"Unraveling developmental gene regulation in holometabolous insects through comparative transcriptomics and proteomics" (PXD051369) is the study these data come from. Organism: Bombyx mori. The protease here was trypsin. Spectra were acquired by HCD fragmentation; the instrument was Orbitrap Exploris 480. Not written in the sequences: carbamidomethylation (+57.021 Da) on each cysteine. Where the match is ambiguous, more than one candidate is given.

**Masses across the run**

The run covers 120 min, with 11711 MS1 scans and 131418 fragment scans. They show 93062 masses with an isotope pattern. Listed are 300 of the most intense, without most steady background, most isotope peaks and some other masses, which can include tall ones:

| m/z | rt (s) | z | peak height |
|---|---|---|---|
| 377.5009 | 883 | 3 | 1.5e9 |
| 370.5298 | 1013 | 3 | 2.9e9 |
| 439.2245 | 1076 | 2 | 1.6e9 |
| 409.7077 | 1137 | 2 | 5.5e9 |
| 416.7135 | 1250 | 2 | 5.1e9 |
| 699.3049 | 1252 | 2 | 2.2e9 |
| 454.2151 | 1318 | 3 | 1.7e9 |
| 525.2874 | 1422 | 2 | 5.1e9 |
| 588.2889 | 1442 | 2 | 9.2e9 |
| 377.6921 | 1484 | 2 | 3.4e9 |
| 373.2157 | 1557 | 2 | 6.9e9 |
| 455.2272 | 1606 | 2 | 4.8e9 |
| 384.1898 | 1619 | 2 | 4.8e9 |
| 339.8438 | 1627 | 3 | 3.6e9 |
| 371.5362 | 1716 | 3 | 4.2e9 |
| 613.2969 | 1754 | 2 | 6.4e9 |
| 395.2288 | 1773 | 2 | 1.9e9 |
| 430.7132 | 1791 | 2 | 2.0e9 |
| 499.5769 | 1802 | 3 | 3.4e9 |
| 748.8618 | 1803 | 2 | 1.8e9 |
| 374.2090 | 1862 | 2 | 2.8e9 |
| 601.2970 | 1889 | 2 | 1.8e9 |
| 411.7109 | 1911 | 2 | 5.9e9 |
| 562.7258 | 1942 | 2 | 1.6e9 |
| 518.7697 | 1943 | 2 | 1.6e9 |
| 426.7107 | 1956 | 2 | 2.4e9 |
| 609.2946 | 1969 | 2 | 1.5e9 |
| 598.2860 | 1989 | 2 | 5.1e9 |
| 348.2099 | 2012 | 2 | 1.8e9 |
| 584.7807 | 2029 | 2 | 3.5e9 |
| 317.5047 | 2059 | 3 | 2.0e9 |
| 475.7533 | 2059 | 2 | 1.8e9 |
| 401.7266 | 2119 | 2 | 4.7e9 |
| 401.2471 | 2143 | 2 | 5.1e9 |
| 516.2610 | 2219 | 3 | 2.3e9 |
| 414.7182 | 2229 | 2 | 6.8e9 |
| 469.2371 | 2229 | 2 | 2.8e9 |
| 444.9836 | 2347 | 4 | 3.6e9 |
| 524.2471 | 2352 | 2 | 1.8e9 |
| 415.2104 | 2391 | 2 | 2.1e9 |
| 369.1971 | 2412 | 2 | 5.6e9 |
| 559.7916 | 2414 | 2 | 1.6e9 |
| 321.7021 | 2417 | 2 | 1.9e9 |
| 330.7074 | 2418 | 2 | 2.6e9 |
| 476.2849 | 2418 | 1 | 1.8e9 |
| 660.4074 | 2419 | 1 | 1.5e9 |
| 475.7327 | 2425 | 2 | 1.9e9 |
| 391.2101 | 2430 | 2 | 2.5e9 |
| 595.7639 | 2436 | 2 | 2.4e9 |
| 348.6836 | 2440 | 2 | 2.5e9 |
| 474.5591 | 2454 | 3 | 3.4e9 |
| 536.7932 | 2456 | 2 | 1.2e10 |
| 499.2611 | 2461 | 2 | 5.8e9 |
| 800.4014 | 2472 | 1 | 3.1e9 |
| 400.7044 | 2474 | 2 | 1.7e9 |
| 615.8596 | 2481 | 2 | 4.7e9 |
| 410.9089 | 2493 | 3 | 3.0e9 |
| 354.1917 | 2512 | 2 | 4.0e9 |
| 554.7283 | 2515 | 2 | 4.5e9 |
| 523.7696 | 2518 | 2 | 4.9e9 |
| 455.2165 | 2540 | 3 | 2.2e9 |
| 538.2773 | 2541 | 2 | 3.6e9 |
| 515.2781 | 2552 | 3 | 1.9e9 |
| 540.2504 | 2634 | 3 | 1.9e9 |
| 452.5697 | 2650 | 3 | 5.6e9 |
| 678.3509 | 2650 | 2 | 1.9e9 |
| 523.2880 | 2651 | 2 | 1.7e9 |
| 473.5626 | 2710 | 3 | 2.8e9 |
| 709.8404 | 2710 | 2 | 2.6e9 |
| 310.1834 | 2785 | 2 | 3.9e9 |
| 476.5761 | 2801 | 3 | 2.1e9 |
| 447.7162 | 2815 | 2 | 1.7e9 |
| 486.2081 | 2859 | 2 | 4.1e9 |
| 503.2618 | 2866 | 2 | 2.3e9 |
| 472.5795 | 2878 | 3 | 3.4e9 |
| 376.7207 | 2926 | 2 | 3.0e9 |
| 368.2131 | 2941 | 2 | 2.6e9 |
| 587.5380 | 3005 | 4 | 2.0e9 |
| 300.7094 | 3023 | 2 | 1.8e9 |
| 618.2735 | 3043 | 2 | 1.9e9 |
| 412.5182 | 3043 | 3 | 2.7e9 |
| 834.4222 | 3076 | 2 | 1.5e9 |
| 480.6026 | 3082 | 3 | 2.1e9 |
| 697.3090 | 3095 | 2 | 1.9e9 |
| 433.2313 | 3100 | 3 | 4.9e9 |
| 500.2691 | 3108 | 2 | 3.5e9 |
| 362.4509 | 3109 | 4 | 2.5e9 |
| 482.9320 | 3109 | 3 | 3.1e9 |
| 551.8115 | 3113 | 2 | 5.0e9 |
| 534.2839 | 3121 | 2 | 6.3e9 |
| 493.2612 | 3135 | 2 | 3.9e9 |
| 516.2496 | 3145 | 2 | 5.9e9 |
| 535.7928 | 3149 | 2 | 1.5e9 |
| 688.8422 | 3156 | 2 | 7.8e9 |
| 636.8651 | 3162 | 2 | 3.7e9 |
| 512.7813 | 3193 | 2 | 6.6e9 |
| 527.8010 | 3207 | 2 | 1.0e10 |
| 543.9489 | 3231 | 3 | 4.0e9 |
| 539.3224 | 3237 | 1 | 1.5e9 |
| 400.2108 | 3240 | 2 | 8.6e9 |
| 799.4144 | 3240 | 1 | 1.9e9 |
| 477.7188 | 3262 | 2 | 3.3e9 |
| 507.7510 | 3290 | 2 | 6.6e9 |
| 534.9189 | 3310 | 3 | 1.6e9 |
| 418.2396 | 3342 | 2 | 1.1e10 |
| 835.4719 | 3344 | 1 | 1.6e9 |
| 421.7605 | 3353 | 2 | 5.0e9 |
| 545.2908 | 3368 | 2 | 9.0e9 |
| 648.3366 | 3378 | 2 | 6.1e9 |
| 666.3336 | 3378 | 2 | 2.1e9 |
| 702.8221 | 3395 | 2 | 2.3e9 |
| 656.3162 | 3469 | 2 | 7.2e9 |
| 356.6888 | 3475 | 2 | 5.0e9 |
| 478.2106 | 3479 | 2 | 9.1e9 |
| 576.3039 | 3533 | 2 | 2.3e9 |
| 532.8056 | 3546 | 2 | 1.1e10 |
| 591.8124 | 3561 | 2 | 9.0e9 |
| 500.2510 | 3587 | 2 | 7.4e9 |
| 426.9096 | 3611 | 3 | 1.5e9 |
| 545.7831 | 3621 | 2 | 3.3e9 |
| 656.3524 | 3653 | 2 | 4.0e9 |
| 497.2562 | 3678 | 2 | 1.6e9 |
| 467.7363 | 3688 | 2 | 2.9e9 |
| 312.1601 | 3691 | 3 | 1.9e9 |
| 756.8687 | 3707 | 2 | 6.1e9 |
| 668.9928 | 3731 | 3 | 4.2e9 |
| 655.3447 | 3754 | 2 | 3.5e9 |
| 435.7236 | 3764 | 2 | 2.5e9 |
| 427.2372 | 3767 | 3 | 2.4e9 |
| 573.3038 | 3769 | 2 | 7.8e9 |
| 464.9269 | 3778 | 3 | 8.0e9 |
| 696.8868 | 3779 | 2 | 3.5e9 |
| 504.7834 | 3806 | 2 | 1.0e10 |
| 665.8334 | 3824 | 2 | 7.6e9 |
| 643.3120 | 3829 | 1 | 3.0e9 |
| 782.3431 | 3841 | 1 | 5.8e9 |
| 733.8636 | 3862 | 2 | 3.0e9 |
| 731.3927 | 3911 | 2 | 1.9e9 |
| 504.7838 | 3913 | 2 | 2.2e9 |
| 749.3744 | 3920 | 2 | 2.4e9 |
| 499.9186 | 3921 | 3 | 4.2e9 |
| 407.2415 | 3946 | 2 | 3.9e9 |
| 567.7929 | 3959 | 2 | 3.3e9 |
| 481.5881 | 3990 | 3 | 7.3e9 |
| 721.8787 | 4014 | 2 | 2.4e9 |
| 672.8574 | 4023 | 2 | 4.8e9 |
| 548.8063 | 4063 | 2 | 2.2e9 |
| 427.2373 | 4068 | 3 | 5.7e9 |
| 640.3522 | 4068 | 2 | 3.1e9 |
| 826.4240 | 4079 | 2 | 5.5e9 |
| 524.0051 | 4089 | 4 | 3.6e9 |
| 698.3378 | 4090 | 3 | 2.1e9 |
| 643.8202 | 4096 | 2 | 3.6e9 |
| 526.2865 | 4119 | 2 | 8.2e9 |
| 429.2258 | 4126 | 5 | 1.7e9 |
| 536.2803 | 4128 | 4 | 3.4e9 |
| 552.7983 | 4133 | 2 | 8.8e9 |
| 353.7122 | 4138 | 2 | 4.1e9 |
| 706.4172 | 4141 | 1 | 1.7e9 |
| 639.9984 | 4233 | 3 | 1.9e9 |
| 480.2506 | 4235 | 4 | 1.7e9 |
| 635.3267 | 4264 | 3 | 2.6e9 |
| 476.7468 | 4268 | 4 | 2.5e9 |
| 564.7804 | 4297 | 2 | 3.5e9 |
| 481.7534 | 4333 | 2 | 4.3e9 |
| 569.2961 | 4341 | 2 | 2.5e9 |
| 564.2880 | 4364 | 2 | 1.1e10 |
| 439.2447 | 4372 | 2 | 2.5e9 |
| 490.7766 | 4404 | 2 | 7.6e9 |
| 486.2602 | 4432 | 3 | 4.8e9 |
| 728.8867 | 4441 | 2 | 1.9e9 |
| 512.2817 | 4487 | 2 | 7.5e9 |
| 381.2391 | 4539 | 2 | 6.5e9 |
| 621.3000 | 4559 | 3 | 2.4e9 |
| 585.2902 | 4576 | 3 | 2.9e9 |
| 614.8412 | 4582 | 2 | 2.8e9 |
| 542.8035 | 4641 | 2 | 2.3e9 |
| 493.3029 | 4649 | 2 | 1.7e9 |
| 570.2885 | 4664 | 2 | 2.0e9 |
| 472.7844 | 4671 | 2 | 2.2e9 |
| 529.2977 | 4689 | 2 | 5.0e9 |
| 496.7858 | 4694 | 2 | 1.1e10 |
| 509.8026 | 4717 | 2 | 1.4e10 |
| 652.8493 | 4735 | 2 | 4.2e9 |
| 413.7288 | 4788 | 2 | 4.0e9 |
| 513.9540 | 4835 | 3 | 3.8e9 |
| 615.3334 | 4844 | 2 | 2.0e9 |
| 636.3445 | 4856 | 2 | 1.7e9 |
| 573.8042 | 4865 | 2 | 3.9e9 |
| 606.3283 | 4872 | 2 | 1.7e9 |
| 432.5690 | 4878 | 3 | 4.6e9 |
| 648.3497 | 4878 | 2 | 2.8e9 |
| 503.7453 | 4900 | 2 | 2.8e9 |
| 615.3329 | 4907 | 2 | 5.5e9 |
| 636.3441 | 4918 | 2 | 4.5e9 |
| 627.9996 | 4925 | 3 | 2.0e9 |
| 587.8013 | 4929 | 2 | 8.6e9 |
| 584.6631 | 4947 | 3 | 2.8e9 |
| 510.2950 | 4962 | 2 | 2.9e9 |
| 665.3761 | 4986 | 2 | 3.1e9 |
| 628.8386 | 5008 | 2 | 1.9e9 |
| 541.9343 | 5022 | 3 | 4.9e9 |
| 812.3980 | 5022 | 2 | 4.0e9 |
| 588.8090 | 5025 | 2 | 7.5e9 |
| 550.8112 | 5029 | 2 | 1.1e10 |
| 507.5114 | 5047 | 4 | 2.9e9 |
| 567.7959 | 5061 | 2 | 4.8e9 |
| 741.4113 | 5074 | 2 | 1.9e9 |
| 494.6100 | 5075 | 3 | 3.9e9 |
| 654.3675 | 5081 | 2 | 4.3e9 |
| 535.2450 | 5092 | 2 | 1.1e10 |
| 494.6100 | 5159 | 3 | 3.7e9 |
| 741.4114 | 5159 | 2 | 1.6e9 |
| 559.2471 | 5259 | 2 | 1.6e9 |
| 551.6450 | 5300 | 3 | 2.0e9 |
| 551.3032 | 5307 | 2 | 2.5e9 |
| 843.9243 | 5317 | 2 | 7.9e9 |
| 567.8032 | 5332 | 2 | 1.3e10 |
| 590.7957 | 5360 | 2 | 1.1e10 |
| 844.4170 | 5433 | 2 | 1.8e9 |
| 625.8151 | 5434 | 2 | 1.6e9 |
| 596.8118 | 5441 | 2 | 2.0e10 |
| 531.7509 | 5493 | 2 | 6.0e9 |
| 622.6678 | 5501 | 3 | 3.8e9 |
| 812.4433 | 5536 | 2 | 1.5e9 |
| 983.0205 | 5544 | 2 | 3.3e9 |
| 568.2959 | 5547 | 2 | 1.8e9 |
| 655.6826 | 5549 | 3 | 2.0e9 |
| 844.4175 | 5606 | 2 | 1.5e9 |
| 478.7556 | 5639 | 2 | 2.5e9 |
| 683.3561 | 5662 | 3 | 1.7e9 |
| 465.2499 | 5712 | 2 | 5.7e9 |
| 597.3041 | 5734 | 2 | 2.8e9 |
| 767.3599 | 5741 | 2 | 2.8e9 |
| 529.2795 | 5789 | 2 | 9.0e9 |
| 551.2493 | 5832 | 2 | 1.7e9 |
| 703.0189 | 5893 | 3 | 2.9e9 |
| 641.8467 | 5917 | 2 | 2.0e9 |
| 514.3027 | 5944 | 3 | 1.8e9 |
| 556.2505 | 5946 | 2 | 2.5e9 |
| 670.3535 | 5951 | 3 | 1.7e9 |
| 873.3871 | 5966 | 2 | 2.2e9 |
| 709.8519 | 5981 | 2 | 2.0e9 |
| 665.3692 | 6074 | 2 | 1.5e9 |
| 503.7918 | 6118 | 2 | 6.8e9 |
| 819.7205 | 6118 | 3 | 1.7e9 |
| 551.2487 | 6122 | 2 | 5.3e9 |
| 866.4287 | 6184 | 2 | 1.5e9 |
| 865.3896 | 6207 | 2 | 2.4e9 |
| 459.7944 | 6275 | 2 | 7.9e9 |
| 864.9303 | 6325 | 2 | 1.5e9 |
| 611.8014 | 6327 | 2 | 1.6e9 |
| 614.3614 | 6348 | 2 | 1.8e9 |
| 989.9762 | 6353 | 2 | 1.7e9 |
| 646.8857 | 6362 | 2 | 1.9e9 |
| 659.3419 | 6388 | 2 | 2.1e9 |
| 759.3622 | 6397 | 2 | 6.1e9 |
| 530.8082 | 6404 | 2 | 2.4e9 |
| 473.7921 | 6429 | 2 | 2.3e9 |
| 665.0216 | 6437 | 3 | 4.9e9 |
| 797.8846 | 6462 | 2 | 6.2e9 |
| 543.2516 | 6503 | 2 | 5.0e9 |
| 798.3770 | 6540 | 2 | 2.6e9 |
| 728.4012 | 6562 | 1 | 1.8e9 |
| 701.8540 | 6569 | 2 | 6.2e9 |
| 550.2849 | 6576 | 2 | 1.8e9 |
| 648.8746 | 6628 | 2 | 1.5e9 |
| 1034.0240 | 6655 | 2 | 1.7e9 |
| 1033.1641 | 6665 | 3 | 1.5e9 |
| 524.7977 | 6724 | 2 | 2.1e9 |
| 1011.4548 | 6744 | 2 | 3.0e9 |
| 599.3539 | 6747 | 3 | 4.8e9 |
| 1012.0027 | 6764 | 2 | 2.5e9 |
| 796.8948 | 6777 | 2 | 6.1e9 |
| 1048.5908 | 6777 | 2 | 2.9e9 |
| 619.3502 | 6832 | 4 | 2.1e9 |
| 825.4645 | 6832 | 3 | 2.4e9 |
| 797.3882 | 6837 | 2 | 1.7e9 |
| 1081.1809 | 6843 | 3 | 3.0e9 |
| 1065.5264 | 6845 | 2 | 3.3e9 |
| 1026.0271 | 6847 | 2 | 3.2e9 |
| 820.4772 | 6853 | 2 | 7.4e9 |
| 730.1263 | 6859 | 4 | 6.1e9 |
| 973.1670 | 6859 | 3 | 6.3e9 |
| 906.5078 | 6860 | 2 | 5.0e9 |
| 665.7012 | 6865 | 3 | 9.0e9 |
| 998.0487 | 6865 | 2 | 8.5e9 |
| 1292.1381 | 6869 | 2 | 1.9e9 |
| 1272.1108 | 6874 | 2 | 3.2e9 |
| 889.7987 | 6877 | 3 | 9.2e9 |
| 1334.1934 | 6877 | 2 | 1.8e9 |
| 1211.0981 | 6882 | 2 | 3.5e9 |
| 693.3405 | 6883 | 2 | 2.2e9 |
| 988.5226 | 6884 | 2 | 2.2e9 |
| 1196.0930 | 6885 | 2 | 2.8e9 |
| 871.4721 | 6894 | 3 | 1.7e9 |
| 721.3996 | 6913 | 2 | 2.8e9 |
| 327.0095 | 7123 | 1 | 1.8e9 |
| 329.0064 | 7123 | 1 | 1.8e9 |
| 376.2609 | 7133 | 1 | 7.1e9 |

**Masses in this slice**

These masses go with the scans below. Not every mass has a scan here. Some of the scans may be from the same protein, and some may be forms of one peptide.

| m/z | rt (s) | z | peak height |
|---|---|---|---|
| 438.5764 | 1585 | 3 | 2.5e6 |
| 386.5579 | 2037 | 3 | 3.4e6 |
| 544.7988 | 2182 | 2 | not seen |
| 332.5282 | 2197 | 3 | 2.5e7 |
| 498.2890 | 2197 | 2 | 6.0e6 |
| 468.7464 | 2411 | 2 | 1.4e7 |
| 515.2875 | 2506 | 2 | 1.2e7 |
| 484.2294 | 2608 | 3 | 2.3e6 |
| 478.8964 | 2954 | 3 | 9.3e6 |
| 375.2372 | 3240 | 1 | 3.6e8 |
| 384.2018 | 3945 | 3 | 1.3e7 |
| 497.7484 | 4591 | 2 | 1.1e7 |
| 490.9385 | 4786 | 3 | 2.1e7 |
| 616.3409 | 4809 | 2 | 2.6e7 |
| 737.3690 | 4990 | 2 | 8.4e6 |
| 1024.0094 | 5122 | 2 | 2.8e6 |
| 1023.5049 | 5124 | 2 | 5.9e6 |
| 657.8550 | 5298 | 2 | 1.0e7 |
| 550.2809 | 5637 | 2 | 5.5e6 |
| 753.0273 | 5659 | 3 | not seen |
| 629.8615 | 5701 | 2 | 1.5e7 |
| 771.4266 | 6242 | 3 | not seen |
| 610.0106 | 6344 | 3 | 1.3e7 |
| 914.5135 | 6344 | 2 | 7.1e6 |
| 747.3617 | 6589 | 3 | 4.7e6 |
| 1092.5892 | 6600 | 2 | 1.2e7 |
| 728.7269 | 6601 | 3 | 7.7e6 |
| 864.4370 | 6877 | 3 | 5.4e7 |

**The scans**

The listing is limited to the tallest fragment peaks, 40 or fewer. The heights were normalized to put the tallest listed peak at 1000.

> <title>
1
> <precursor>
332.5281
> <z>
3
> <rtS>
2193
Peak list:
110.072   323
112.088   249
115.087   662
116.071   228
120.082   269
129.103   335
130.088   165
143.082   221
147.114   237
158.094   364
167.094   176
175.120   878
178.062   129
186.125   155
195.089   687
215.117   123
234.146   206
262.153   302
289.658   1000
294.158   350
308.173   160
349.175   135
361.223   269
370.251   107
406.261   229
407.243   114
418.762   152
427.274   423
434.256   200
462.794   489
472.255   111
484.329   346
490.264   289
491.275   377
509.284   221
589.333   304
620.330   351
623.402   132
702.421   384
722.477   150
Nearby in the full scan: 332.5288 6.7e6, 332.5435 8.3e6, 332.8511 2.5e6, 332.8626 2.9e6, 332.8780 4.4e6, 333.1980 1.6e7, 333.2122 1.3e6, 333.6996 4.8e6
Rank 1: VGHIVEVSR
Confidence: firm
Ion assignments:
imm(H)	110.072
imm(R-17)	112.088
a2	129.103
y1-17	158.094
y1	175.120
y2	262.153
b3	294.158
int. GHI	308.173
y3	361.223
b4	407.243
y4-18	472.255
y4	490.264
y5	589.333
y6	702.421

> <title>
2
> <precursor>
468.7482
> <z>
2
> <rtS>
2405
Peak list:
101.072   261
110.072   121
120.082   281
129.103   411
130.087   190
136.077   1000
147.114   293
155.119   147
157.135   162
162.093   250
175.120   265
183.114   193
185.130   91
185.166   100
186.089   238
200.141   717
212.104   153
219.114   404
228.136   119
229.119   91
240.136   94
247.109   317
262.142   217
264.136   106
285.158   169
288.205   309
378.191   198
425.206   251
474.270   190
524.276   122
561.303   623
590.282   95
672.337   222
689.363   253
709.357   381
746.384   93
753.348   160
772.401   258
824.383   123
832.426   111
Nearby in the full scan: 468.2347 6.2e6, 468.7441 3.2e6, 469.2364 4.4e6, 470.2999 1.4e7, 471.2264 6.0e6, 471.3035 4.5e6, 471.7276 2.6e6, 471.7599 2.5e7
Rank 1: NLGQVYDK
Confidence: good
Ion assignments:
imm(Q)	101.072
y1-18	129.103
y1-17	130.087
imm(Y)	136.077
y1	147.114
a2	200.141
b2	228.136
y2	262.142
b3	285.158
y3	425.206
y4	524.276
y6	709.357

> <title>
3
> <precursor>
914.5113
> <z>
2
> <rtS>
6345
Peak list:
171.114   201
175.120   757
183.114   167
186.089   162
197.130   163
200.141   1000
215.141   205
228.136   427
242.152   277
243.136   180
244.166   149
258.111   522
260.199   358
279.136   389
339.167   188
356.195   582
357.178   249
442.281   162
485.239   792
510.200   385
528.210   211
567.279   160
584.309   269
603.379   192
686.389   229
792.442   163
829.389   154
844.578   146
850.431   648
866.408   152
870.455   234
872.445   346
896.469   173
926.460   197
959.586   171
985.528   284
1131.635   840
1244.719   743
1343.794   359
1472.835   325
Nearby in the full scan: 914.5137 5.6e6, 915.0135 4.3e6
Rank 1: NLQEVLGDDKLTEILK
Confidence: firm
Ion assignments:
int. LG	171.114
int. LT-18	197.130
a2	200.141
int. LT	215.141
b2	228.136
int. LQ	242.152
int. EI	243.136
int. QE	258.111
y2	260.199
b3-17	339.167
b3	356.195
int. QEV	357.178
b4	485.239
b5-17	567.279
b5	584.309
y5	603.379
y14-17^2	792.442
y8	959.586
y10	1131.635
y11	1244.719
y12	1343.794
y13	1472.835

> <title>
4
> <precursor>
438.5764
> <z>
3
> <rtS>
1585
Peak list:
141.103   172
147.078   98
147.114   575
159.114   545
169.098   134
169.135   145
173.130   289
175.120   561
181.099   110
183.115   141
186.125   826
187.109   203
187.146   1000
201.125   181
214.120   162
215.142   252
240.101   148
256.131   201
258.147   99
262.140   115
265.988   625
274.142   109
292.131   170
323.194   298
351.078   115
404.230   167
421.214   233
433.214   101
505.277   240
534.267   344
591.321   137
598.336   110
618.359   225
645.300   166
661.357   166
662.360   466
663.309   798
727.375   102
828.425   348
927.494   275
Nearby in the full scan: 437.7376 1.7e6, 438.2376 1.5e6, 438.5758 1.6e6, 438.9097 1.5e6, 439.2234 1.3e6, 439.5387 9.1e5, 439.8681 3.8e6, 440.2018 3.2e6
Rank 1: LSSVVTEHDAKK
Confidence: firm
Ion assignments:
y1	147.114
a2	173.130
b2-18	183.115
b2	201.125
int. SSV-18	256.131
int. SSV	274.142
y9-17^2	505.277
y5	598.336
y6	727.375
y7	828.425
y8	927.494

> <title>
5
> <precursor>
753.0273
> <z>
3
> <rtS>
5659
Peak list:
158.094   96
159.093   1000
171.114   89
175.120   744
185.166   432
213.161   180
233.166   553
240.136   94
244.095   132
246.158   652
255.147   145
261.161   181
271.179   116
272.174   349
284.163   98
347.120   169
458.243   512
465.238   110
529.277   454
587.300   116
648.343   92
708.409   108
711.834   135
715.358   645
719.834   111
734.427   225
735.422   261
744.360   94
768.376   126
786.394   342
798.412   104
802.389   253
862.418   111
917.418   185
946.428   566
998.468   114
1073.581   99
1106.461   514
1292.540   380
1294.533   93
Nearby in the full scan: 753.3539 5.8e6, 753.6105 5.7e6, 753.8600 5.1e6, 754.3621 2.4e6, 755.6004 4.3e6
Rank 1: LFEDEEQDLFKDM(ox)QSLPR isolated at M+1
Confidence: tentative
Ion assignments:
y1-17	158.094
y1	175.120
a2	233.166
y2-17	255.147
b2	261.161
y2	272.174
y7-64	798.412
y7	862.418
y16^2	998.468
y9-64	1073.581

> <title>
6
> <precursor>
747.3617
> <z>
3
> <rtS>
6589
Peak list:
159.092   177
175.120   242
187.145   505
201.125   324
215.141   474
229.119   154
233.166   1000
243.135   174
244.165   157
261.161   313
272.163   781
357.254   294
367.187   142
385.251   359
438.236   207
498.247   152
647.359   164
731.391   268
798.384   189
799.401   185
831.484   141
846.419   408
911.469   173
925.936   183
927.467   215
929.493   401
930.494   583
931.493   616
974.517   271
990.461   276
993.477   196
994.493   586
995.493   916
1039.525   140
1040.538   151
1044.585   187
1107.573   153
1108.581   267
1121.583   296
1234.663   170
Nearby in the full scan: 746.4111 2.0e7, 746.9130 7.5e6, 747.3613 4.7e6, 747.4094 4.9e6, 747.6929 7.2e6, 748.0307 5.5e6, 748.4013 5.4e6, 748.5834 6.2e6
Rank 1: LFEDEEQDLFKDMQSLPR
Confidence: firm
Ion assignments:
y1	175.120
a2	233.166
b2	261.161
y6	731.391
y7	846.419
y15^2	925.936
y8	974.517
y16^2	990.461
y9	1121.583
y10	1234.663

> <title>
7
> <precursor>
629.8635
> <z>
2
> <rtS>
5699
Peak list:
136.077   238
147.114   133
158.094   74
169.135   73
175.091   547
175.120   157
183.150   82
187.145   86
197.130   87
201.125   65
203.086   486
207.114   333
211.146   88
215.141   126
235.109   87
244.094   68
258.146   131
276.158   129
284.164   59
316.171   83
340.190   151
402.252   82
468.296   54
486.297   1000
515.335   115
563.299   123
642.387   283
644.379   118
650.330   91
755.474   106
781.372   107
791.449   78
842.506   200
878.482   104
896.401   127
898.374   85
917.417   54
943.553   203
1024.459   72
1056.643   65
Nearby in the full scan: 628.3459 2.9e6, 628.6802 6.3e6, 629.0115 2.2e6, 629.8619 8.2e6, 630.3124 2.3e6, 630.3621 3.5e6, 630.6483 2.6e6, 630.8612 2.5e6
Rank 1: AMLTSIGVPLEK
Confidence: firm
Ion assignments:
y1	147.114
int. VP-28	169.135
a2	175.091
int. PL-28	183.150
int. LT-28	187.145
int. VP	197.130
int. SI	201.125
b2	203.086
int. PL	211.146
int. LT	215.141
y2-18	258.146
y2	276.158
b3	316.171
int. PLE	340.190
y4	486.297
y6	642.387
y7	755.474
y8	842.506
y9	943.553
y10	1056.643

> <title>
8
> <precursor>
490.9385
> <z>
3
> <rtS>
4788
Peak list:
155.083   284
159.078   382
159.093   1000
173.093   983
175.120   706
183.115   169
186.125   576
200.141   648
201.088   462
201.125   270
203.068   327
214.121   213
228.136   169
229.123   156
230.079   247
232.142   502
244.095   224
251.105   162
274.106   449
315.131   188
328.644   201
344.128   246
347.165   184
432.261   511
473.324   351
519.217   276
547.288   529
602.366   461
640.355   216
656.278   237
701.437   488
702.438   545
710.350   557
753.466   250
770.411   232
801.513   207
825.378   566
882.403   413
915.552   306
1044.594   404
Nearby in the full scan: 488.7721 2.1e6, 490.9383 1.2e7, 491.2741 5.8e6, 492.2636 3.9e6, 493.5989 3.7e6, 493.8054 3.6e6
Rank 1: AENIENVVEGLKR
Confidence: firm
Ion assignments:
a2	173.093
y1	175.120
y3-17^2	200.141
b2	201.088
b3	315.131
y4	473.324
y5	602.366
y6	701.437

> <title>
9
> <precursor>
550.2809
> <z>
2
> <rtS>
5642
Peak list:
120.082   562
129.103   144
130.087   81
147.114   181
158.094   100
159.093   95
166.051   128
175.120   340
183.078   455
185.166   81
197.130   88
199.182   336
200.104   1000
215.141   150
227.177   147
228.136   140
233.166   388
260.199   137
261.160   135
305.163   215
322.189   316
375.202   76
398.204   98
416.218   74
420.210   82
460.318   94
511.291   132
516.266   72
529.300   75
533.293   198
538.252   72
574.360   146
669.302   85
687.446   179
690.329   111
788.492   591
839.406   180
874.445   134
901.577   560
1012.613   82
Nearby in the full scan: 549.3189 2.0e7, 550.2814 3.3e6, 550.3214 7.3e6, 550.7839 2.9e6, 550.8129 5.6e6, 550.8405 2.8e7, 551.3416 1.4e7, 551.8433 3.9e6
Rank 1: FIAVMFDEK
Confidence: firm
Ion assignments:
imm(F)	120.082
y1-18	129.103
y1-17	130.087
y1	147.114
a2	233.166
b2	261.160
y7^2	420.210
y4	538.252
y5	669.302
y7	839.406
Further peaks fit a co-eluting peptide: AQITLNSILK (2+), giving b2 200.104, y2 260.199, y4 460.318, y5 574.360, y6 687.446, y7 788.492, y8 901.577

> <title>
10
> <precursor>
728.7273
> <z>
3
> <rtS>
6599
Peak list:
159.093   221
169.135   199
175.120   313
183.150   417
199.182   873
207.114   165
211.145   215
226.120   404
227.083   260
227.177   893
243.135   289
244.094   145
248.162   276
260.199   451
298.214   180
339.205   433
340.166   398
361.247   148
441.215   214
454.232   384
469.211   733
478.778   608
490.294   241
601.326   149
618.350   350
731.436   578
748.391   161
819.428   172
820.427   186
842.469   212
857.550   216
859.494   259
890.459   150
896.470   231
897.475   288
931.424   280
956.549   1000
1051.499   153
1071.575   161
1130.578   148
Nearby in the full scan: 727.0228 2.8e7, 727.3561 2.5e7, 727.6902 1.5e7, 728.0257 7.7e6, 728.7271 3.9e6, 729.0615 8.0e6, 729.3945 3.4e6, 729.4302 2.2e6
Rank 1: LLAPIQDTFNDPQLQELTK
Confidence: firm
Ion assignments:
int. PI-28	183.150
a2	199.182
int. PI	211.145
int. PQ	226.120
b2	227.177
int. EL	243.135
int. QD	244.094
y2	248.162
b3	298.214
int. PIQ	339.205
y3	361.247
int. PIQD	454.232
y8^2	478.778
y4	490.294
y5-17	601.326
y5	618.350
y6	731.436
y7-17	842.469
y7	859.494
y8	956.549
y9	1071.575

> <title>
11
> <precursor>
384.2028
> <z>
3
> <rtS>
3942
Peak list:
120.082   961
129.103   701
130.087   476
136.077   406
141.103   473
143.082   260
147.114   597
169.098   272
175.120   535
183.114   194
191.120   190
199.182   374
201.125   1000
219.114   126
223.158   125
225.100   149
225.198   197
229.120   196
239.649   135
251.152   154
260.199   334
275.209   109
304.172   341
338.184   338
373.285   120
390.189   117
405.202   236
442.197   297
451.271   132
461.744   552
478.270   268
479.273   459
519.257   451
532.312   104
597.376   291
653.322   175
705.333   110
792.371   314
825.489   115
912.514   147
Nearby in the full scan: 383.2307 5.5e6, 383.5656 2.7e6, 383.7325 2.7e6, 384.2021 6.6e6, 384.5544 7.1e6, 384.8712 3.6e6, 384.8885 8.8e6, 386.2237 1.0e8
Rank 1: LDISDEFRR
Confidence: firm
Ion assignments:
imm(F)	120.082
y1	175.120
a2	201.125
b2	229.120
y3^2	239.649
y4^2	304.172
y6^2	405.202
y7^2	461.744
y8^2	519.257
y5-17	705.333
y6-17	792.371

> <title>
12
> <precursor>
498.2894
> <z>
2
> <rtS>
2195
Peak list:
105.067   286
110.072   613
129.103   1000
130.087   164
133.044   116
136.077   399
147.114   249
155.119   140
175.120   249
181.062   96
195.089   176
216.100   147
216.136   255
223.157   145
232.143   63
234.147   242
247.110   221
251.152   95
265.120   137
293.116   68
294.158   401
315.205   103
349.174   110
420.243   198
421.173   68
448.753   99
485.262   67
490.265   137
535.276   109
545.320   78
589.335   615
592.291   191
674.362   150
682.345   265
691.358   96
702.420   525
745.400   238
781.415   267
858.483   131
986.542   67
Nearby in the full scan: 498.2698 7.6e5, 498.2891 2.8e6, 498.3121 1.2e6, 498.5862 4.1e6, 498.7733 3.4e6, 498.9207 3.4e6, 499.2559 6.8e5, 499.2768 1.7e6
Same neutral mass as scan 1, at another charge and at about the same time. Recurring here: that scan's b3, y1, y4, y5 and y6.
Rank 1: VGHIVEVSR
Confidence: firm
Ion assignments:
imm(H)	110.072
a2	129.103
y1	175.120
int. GH	195.089
int. HI-28	223.157
int. HI	251.152
b3	294.158
y7^2	420.243
y8^2	448.753
y4	490.265
y5	589.335
y6	702.420
Further peaks fit a co-eluting peptide: SKVFSVDSK (2+), giving y1 147.114, b2 216.136, y2 234.147, b3 315.205, y3 349.174, y5 535.276, y6 682.345, y7 781.415

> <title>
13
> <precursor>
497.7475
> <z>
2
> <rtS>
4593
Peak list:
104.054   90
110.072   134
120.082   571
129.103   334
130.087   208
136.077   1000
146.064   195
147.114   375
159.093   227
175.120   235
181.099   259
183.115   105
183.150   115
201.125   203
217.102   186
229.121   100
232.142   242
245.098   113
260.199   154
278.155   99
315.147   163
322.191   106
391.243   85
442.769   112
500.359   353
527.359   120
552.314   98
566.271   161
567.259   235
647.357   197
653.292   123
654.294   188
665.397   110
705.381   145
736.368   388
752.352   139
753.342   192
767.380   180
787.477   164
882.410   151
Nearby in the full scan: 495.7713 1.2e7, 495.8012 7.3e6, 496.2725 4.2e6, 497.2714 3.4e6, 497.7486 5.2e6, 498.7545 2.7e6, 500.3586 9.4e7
Rank 1: LDISDEFR
Confidence: firm
Ion assignments:
imm(F)	120.082
y1	175.120
a2	201.125
b2	229.121
y2	322.191
y5	653.292

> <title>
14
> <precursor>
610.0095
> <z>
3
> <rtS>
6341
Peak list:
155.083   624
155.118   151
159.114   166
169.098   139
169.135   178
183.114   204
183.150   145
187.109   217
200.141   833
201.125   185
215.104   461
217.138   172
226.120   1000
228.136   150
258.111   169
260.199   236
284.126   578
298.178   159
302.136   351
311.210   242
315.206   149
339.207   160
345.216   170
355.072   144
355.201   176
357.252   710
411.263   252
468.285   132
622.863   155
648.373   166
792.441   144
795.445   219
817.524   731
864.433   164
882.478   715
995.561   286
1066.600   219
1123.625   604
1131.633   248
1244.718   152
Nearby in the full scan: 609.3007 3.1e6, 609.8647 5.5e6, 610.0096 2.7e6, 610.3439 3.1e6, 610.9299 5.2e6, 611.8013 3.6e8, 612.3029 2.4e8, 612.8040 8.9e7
Same neutral mass as scan 3, at another charge and at about the same time. Shared peaks include that scan's b2, y2, y10 and y11.
Rank 1: NLQEVLGDDKLTEILK
Confidence: good
Ion assignments:
a2	200.141
b2	228.136
y2	260.199
y11^2	622.863
y14-17^2	792.441
y10	1131.633
y11	1244.718

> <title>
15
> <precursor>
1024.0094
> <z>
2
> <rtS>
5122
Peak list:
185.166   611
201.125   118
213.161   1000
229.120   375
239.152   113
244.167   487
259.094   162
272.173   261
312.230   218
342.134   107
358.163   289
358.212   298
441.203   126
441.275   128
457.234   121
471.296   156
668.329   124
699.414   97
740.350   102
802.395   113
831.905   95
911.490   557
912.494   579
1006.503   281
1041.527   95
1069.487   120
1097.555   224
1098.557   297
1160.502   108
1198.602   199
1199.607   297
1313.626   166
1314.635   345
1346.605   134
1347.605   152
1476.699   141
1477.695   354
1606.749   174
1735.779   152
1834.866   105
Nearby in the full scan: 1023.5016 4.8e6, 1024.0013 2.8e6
Rank 1: IVVEEYDTGEPDEVLNPK isolated at M+1
Confidence: firm
Ion assignments:
a2	185.166
int. VE-28	201.125
b2	213.161
int. VE	229.120
y2	244.167
int. EE	259.094
b3	312.230
int. EPD	342.134
int. VEE	358.163
y3	358.212
int. PDEV	441.203
b4	441.275
int. VVEE	457.234
y4	471.296
int. PDEVLN	668.329
y6	699.414
y8	911.490
y8 13C	912.494
y10	1097.555
y10 13C	1098.557
y11	1198.602
y11 13C	1199.607
y12	1313.626
y12 13C	1314.635
b12	1347.605
y13	1476.699
y13 13C	1477.695

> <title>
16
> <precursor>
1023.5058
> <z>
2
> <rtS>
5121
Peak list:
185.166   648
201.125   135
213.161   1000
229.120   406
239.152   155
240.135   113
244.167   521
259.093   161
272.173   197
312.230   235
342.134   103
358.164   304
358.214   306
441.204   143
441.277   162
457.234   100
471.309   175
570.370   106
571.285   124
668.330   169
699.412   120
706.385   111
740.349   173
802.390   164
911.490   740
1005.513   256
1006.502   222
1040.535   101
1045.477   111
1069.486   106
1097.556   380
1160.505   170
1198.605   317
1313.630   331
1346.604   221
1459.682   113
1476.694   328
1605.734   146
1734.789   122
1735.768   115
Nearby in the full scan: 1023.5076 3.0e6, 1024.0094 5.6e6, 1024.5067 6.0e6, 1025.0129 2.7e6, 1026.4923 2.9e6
Rank 1: IVVEEYDTGEPDEVLNPK
Confidence: firm
Ion assignments:
a2	185.166
int. VE-28	201.125
b2	213.161
int. VE	229.120
y2	244.167
int. EE	259.093
b3	312.230
int. EPD	342.134
int. VEE	358.164
y3	358.214
int. PDEV	441.204
b4	441.277
int. VVEE	457.234
y5	570.370
int. PDEVLN	668.330
y6	699.412
y8	911.490
y9	1040.535
y10	1097.556
y11	1198.605
y12	1313.630
y13-17	1459.682
y13	1476.694
y14	1605.734
y15	1734.789

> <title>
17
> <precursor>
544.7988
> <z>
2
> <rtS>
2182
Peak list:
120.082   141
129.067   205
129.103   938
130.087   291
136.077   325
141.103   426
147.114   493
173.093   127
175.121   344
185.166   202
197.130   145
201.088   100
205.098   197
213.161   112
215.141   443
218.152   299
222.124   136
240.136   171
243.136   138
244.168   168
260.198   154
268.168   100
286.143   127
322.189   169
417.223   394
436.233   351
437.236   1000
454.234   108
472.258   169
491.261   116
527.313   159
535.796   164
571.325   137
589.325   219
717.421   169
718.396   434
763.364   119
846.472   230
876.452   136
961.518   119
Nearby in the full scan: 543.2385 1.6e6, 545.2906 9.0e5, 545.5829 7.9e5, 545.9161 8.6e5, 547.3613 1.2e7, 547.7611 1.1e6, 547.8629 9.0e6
Rank 1: ELEKLEEAK
Confidence: firm
Ion assignments:
y1-18	129.103
y1-17	130.087
y1	147.114
a2	215.141
y2	218.152
b2	243.136
parent-18^2	535.796
y5	589.325
y6	717.421
y7	846.472
Further peaks fit a co-eluting peptide: GAGSVFVSHTK (2+), giving b2 129.067, y4 472.258, y5 571.325, y6 718.396, y9 961.518

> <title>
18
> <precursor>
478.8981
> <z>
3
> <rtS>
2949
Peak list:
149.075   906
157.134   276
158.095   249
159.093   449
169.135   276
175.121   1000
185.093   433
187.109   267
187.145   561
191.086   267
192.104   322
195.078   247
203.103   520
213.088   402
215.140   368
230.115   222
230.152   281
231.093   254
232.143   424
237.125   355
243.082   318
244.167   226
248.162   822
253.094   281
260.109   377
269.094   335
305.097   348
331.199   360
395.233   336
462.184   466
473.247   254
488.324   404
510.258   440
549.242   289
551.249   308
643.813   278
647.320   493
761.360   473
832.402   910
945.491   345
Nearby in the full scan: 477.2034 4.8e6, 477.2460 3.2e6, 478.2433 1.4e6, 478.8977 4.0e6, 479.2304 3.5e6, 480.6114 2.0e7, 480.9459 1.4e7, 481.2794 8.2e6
Rank 1: MQETLANHDFTK
Confidence: firm
Ion assignments:
y2-18	230.152
b2-17	243.082
y2	248.162
b2	260.109
y3	395.233
y8^2	473.247
y4	510.258
y11-17^2	643.813
y5	647.320
y6	761.360
y7	832.402
y8	945.491

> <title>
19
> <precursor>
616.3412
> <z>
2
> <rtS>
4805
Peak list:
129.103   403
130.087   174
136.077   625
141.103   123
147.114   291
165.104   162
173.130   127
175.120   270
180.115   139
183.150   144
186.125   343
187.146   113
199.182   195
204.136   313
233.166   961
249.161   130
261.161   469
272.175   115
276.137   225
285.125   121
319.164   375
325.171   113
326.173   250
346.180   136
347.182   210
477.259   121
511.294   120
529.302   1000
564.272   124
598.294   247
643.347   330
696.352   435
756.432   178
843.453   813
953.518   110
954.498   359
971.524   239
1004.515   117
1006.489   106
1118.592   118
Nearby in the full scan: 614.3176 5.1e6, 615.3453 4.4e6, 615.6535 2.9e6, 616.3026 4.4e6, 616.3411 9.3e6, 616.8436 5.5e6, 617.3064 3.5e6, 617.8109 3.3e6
Rank 1: IFQSLNPIDGK
Confidence: firm
Ion assignments:
y1-18	129.103
y1-17	130.087
y1	147.114
y2-18	186.125
y2	204.136
a2	233.166
b2	261.161
int. FQ	276.137
y3	319.164
int. PID	326.173
y9-18^2	477.259
y5-18	511.294
y5	529.302
y6	643.347
y7	756.432
y9-18	953.518
y9-17	954.498
y9	971.524
y10	1118.592

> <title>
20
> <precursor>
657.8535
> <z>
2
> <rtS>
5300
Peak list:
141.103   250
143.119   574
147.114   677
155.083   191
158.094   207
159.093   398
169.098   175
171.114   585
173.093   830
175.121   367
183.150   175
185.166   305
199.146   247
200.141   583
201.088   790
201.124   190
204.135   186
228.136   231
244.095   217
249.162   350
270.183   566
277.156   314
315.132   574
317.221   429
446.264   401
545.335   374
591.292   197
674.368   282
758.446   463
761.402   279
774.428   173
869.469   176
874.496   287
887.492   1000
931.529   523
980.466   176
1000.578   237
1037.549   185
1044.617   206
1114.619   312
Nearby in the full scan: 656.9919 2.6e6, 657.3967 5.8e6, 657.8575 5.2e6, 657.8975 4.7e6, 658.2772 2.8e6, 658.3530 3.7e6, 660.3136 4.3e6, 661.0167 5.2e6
Compared with scan 8, the neutral mass is about 156.10 Da lighter. Shared peaks include that scan's b2 and b3. Shifted by that mass: scan 8's y4 to 317.221 (y3 here), y5 to 446.264 (y4 here), y6 to 545.335 (y5 here).
Rank 1: AENIENVVEGLK
Confidence: firm
Ion assignments:
int. GL-28	143.119
y1	147.114
int. GL	171.114
a2	173.093
int. VV	199.146
int. NI-28	200.141
b2	201.088
int. NI	228.136
int. EN	244.095
b3	315.132
y3	317.221
y4	446.264
y5	545.335
y7	758.446
y8	887.492
y9	1000.578
y10	1114.619

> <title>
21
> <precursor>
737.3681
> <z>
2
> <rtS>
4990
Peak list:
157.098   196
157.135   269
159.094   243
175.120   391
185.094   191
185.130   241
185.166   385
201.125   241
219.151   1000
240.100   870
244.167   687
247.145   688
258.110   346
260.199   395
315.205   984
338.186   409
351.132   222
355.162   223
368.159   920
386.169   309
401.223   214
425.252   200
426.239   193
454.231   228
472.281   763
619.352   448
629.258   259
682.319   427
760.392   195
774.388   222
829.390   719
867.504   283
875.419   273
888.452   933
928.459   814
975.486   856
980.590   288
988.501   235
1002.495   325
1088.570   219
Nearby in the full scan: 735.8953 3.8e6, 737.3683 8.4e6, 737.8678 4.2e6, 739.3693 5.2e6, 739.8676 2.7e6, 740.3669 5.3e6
Rank 1: EQQISPGDFPDIK
Confidence: firm
Ion assignments:
b2-18	240.100
b2	258.110
y2	260.199
b3-18	368.159
b3	386.169
int. QISP	426.239
y4	472.281
y5	619.352
int. PGDFPD	629.258
y8	888.452
y9	975.486
y10	1088.570

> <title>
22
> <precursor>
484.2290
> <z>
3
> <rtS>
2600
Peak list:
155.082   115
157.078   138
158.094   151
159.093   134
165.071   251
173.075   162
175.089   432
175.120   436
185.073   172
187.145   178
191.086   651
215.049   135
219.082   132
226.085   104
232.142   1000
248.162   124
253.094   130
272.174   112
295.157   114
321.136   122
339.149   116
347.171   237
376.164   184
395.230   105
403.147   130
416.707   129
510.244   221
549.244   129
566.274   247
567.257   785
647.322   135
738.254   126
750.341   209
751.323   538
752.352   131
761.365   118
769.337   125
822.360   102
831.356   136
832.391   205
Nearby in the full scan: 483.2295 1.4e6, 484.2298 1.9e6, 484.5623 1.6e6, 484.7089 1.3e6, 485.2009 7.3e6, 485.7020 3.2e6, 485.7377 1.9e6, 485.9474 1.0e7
Compared with scan 18, this peptide measures about 15.99 Da heavier. Shared peaks include that scan's y2, y3, y5, y6 and y7.
Rank 1: M(ox)QETLANHDFTK
Confidence: good
Ion assignments:
y2	248.162
y3	395.230
y7^2	416.707
y5	647.322
y6	761.365
y7	832.391

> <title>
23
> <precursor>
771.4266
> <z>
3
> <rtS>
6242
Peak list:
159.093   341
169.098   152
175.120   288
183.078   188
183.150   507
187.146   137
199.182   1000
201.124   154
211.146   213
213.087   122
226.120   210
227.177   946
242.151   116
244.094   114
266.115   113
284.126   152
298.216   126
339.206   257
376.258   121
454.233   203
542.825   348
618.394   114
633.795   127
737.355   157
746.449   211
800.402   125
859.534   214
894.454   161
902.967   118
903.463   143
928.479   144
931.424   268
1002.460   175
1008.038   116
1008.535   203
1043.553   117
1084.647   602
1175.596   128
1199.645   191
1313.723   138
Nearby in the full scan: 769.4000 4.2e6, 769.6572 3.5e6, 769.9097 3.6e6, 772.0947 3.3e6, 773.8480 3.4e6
Compared with scan 10, this peptide measures about 128.10 Da heavier. Shared peaks include that scan's b2 and b3. Shifted by that mass: scan 10's y2 to 376.258 (y3 here), y4 to 618.394 (y5 here), y5 to 746.449 (y6 here), y6 to 859.534 (y7 here), y8 to 1084.647 (y9 here).
Rank 1: LLAPIQDTFNDPQLQELTKK
Confidence: firm
Ion assignments:
int. AP	169.098
int. PI-28	183.150
a2	199.182
int. PI	211.146
int. PQ	226.120
b2	227.177
int. IQ	242.151
int. QD	244.094
b3	298.216
int. PIQ	339.206
y3	376.258
int. PIQD	454.233
y9^2	542.825
y5	618.394
y6	746.449
y7	859.534
y15-17^2	894.454
y15^2	902.967
y15^2 13C	903.463
y17^2	1008.038
y17^2 13C	1008.535
y18^2	1043.553
y9	1084.647
y11	1313.723

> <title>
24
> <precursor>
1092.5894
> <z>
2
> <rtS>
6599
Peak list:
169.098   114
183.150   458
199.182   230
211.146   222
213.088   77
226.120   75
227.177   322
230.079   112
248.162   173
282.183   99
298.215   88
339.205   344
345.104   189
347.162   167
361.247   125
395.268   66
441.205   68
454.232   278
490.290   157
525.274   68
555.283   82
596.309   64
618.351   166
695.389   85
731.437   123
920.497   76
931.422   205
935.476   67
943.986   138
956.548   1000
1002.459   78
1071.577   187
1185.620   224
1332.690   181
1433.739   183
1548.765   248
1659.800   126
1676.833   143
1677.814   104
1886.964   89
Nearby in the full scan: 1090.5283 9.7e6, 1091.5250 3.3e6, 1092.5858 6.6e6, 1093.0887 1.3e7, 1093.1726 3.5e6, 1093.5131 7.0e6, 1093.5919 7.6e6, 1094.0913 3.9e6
Same neutral mass as scan 10, in a different charge state and at about the same time. Recurring here: scan 10's b3, y2, y3, y4, y5, y6, y8 and y9.
Rank 1: LLAPIQDTFNDPQLQELTK
Confidence: firm
Ion assignments:
int. AP	169.098
int. PI-28	183.150
a2	199.182
int. PI	211.146
int. DP	213.088
int. PQ	226.120
b2	227.177
int. ND	230.079
y2	248.162
int. LAP	282.183
b3	298.215
int. PIQ	339.205
y3	361.247
b4	395.268
int. PIQD	454.232
y4	490.290
int. PIQDT	555.283
int. PQLQE	596.309
y5	618.351
y6	731.437
y16-17^2	935.476
y16^2	943.986
y8	956.548
y9	1071.577
y10	1185.620
y11	1332.690
y12	1433.739
y13	1548.765
y14-17	1659.800
y14	1676.833
y16	1886.964

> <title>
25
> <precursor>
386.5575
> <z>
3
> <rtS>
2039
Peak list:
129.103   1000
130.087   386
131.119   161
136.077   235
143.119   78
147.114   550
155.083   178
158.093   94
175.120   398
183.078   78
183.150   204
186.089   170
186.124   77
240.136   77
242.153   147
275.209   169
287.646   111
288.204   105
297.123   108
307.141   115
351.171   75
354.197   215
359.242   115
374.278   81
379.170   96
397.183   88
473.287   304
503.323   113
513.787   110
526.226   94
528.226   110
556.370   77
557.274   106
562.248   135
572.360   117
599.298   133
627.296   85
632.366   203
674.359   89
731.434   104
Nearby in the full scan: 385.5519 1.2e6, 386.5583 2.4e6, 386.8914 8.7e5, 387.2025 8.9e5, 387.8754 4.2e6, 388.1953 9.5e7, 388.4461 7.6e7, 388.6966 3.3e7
Rank 1: IQANVEEVKK
Confidence: firm
Ion assignments:
y1-18	129.103
y1-17	130.087
y1	147.114
b2	242.153
y2	275.209
y3	374.278
y4	503.323
y9-18^2	513.787
y5	632.366
y6	731.434

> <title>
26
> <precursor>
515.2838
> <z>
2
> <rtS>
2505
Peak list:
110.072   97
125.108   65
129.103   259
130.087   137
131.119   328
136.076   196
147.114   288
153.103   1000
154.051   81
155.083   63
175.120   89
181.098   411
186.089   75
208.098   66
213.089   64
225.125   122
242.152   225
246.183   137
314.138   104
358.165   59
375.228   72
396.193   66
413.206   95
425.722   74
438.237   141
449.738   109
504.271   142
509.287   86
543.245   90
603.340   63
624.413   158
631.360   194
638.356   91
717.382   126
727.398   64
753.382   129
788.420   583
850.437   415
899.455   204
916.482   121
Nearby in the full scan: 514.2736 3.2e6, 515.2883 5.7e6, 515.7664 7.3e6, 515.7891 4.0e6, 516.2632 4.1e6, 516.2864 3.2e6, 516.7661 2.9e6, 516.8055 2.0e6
Relative to scan 25, this peptide measures about 128.10 Da lighter. The peaks in common include scan 25's b2 and y1. Shifted by that mass: scan 25's y3 to 246.183 (y2 here), y4 to 375.228 (y3 here), y5 to 504.271 (y4 here), y6 to 603.340 (y5 here).
Rank 1: IQANVEEVK
Confidence: firm
Ion assignments:
y1-18	129.103
y1-17	130.087
y1	147.114
b2-17	225.125
b2	242.152
y2	246.183
int. VEE	358.165
y3	375.228
y8-18^2	449.738
y4	504.271
y5	603.340
y6	717.382
y7	788.420
y8-17	899.455
y8	916.482

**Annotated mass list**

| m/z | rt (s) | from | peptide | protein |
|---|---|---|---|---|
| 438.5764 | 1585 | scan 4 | LSSVVTEHDAKK | Tyrosine--tRNA ligase (A0A8R2M539) |
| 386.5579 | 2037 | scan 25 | IQANVEEVKK | t-SNARE coiled-coil homology domain-containing protein (A0A8R2R048) |
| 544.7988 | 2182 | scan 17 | ELEKLEEAK | cAMP-regulated phosphoprotein 19 (A0A8R2ATA7) |
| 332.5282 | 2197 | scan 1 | VGHIVEVSR | Tyrosine--tRNA ligase (A0A8R2M539) |
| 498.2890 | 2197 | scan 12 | VGHIVEVSR | Tyrosine--tRNA ligase (A0A8R2M539) |
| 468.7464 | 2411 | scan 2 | NLGQVYDK | Achaete scute target 1 (A0A8R2ATZ6) |
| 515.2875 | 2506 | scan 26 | IQANVEEVK | t-SNARE coiled-coil homology domain-containing protein (A0A8R2R048) |
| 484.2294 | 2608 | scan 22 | M(ox)QETLANHDFTK | Achaete scute target 1 (A0A8R2ATZ6) |
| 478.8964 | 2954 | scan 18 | MQETLANHDFTK | Achaete scute target 1 (A0A8R2ATZ6) |
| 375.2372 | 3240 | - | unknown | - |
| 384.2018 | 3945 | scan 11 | LDISDEFRR | Achaete scute target 1 (A0A8R2ATZ6) |
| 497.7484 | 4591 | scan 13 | LDISDEFR | Achaete scute target 1 (A0A8R2ATZ6) |
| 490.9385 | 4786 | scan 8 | AENIENVVEGLKR | Achaete scute target 1 (A0A8R2ATZ6) |
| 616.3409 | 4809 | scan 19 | IFQSLNPIDGK | Achaete scute target 1 (A0A8R2ATZ6) |
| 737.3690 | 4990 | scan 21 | EQQISPGDFPDIK | Achaete scute target 1 (A0A8R2ATZ6) |
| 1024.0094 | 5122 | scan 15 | IVVEEYDTGEPDEVLNPK isolated at M+1 | Tyrosine--tRNA ligase (A0A8R2M539) |
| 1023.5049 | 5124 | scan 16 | IVVEEYDTGEPDEVLNPK | Tyrosine--tRNA ligase (A0A8R2M539) |
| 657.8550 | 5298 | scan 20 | AENIENVVEGLK | Achaete scute target 1 (A0A8R2ATZ6) |
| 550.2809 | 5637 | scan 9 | FIAVMFDEK | Achaete scute target 1 (A0A8R2ATZ6) |
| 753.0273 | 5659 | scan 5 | LFEDEEQDLFKDM(ox)QSLPR isolated at M+1 (uncertain) | Achaete scute target 1 (A0A8R2ATZ6), if the peptide is right |
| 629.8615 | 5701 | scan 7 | AMLTSIGVPLEK | Tyrosine--tRNA ligase (A0A8R2M539) |
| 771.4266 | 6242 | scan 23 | LLAPIQDTFNDPQLQELTKK | Tyrosine--tRNA ligase (A0A8R2M539) |
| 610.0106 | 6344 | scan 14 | NLQEVLGDDKLTEILK | Tyrosine--tRNA ligase (A0A8R2M539) |
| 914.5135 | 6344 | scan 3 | NLQEVLGDDKLTEILK | Tyrosine--tRNA ligase (A0A8R2M539) |
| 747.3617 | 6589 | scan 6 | LFEDEEQDLFKDMQSLPR | Achaete scute target 1 (A0A8R2ATZ6) |
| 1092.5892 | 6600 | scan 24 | LLAPIQDTFNDPQLQELTK | Tyrosine--tRNA ligase (A0A8R2M539) |
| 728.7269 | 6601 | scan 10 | LLAPIQDTFNDPQLQELTK | Tyrosine--tRNA ligase (A0A8R2M539) |
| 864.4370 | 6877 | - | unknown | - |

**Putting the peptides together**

- Scans 1, 3, 4, 7, 10, 12, 14, 15, 16, 23 and 24: 7 peptides of Tyrosine--tRNA ligase (A0A8R2M539). These scans cover residues 14-29, 100-111, 133-144, 320-339, 367-375 and 461-478 of its 524 residues.
- Scans 2, 6, 8, 9, 11, 13, 18, 19, 20, 21 and 22: 10 peptides of Achaete scute target 1 (A0A8R2ATZ6). These scans cover residues 12-24, 94-102, 191-199, 267-284, 331-338, 342-354, 356-367 and 451-461 of its 532 residues. Scan 5 may belong here too.
- Scans 25 and 26: 2 peptides of t-SNARE coiled-coil homology domain-containing protein (A0A8R2R048). These scans cover residues 50-59 of its 305 residues.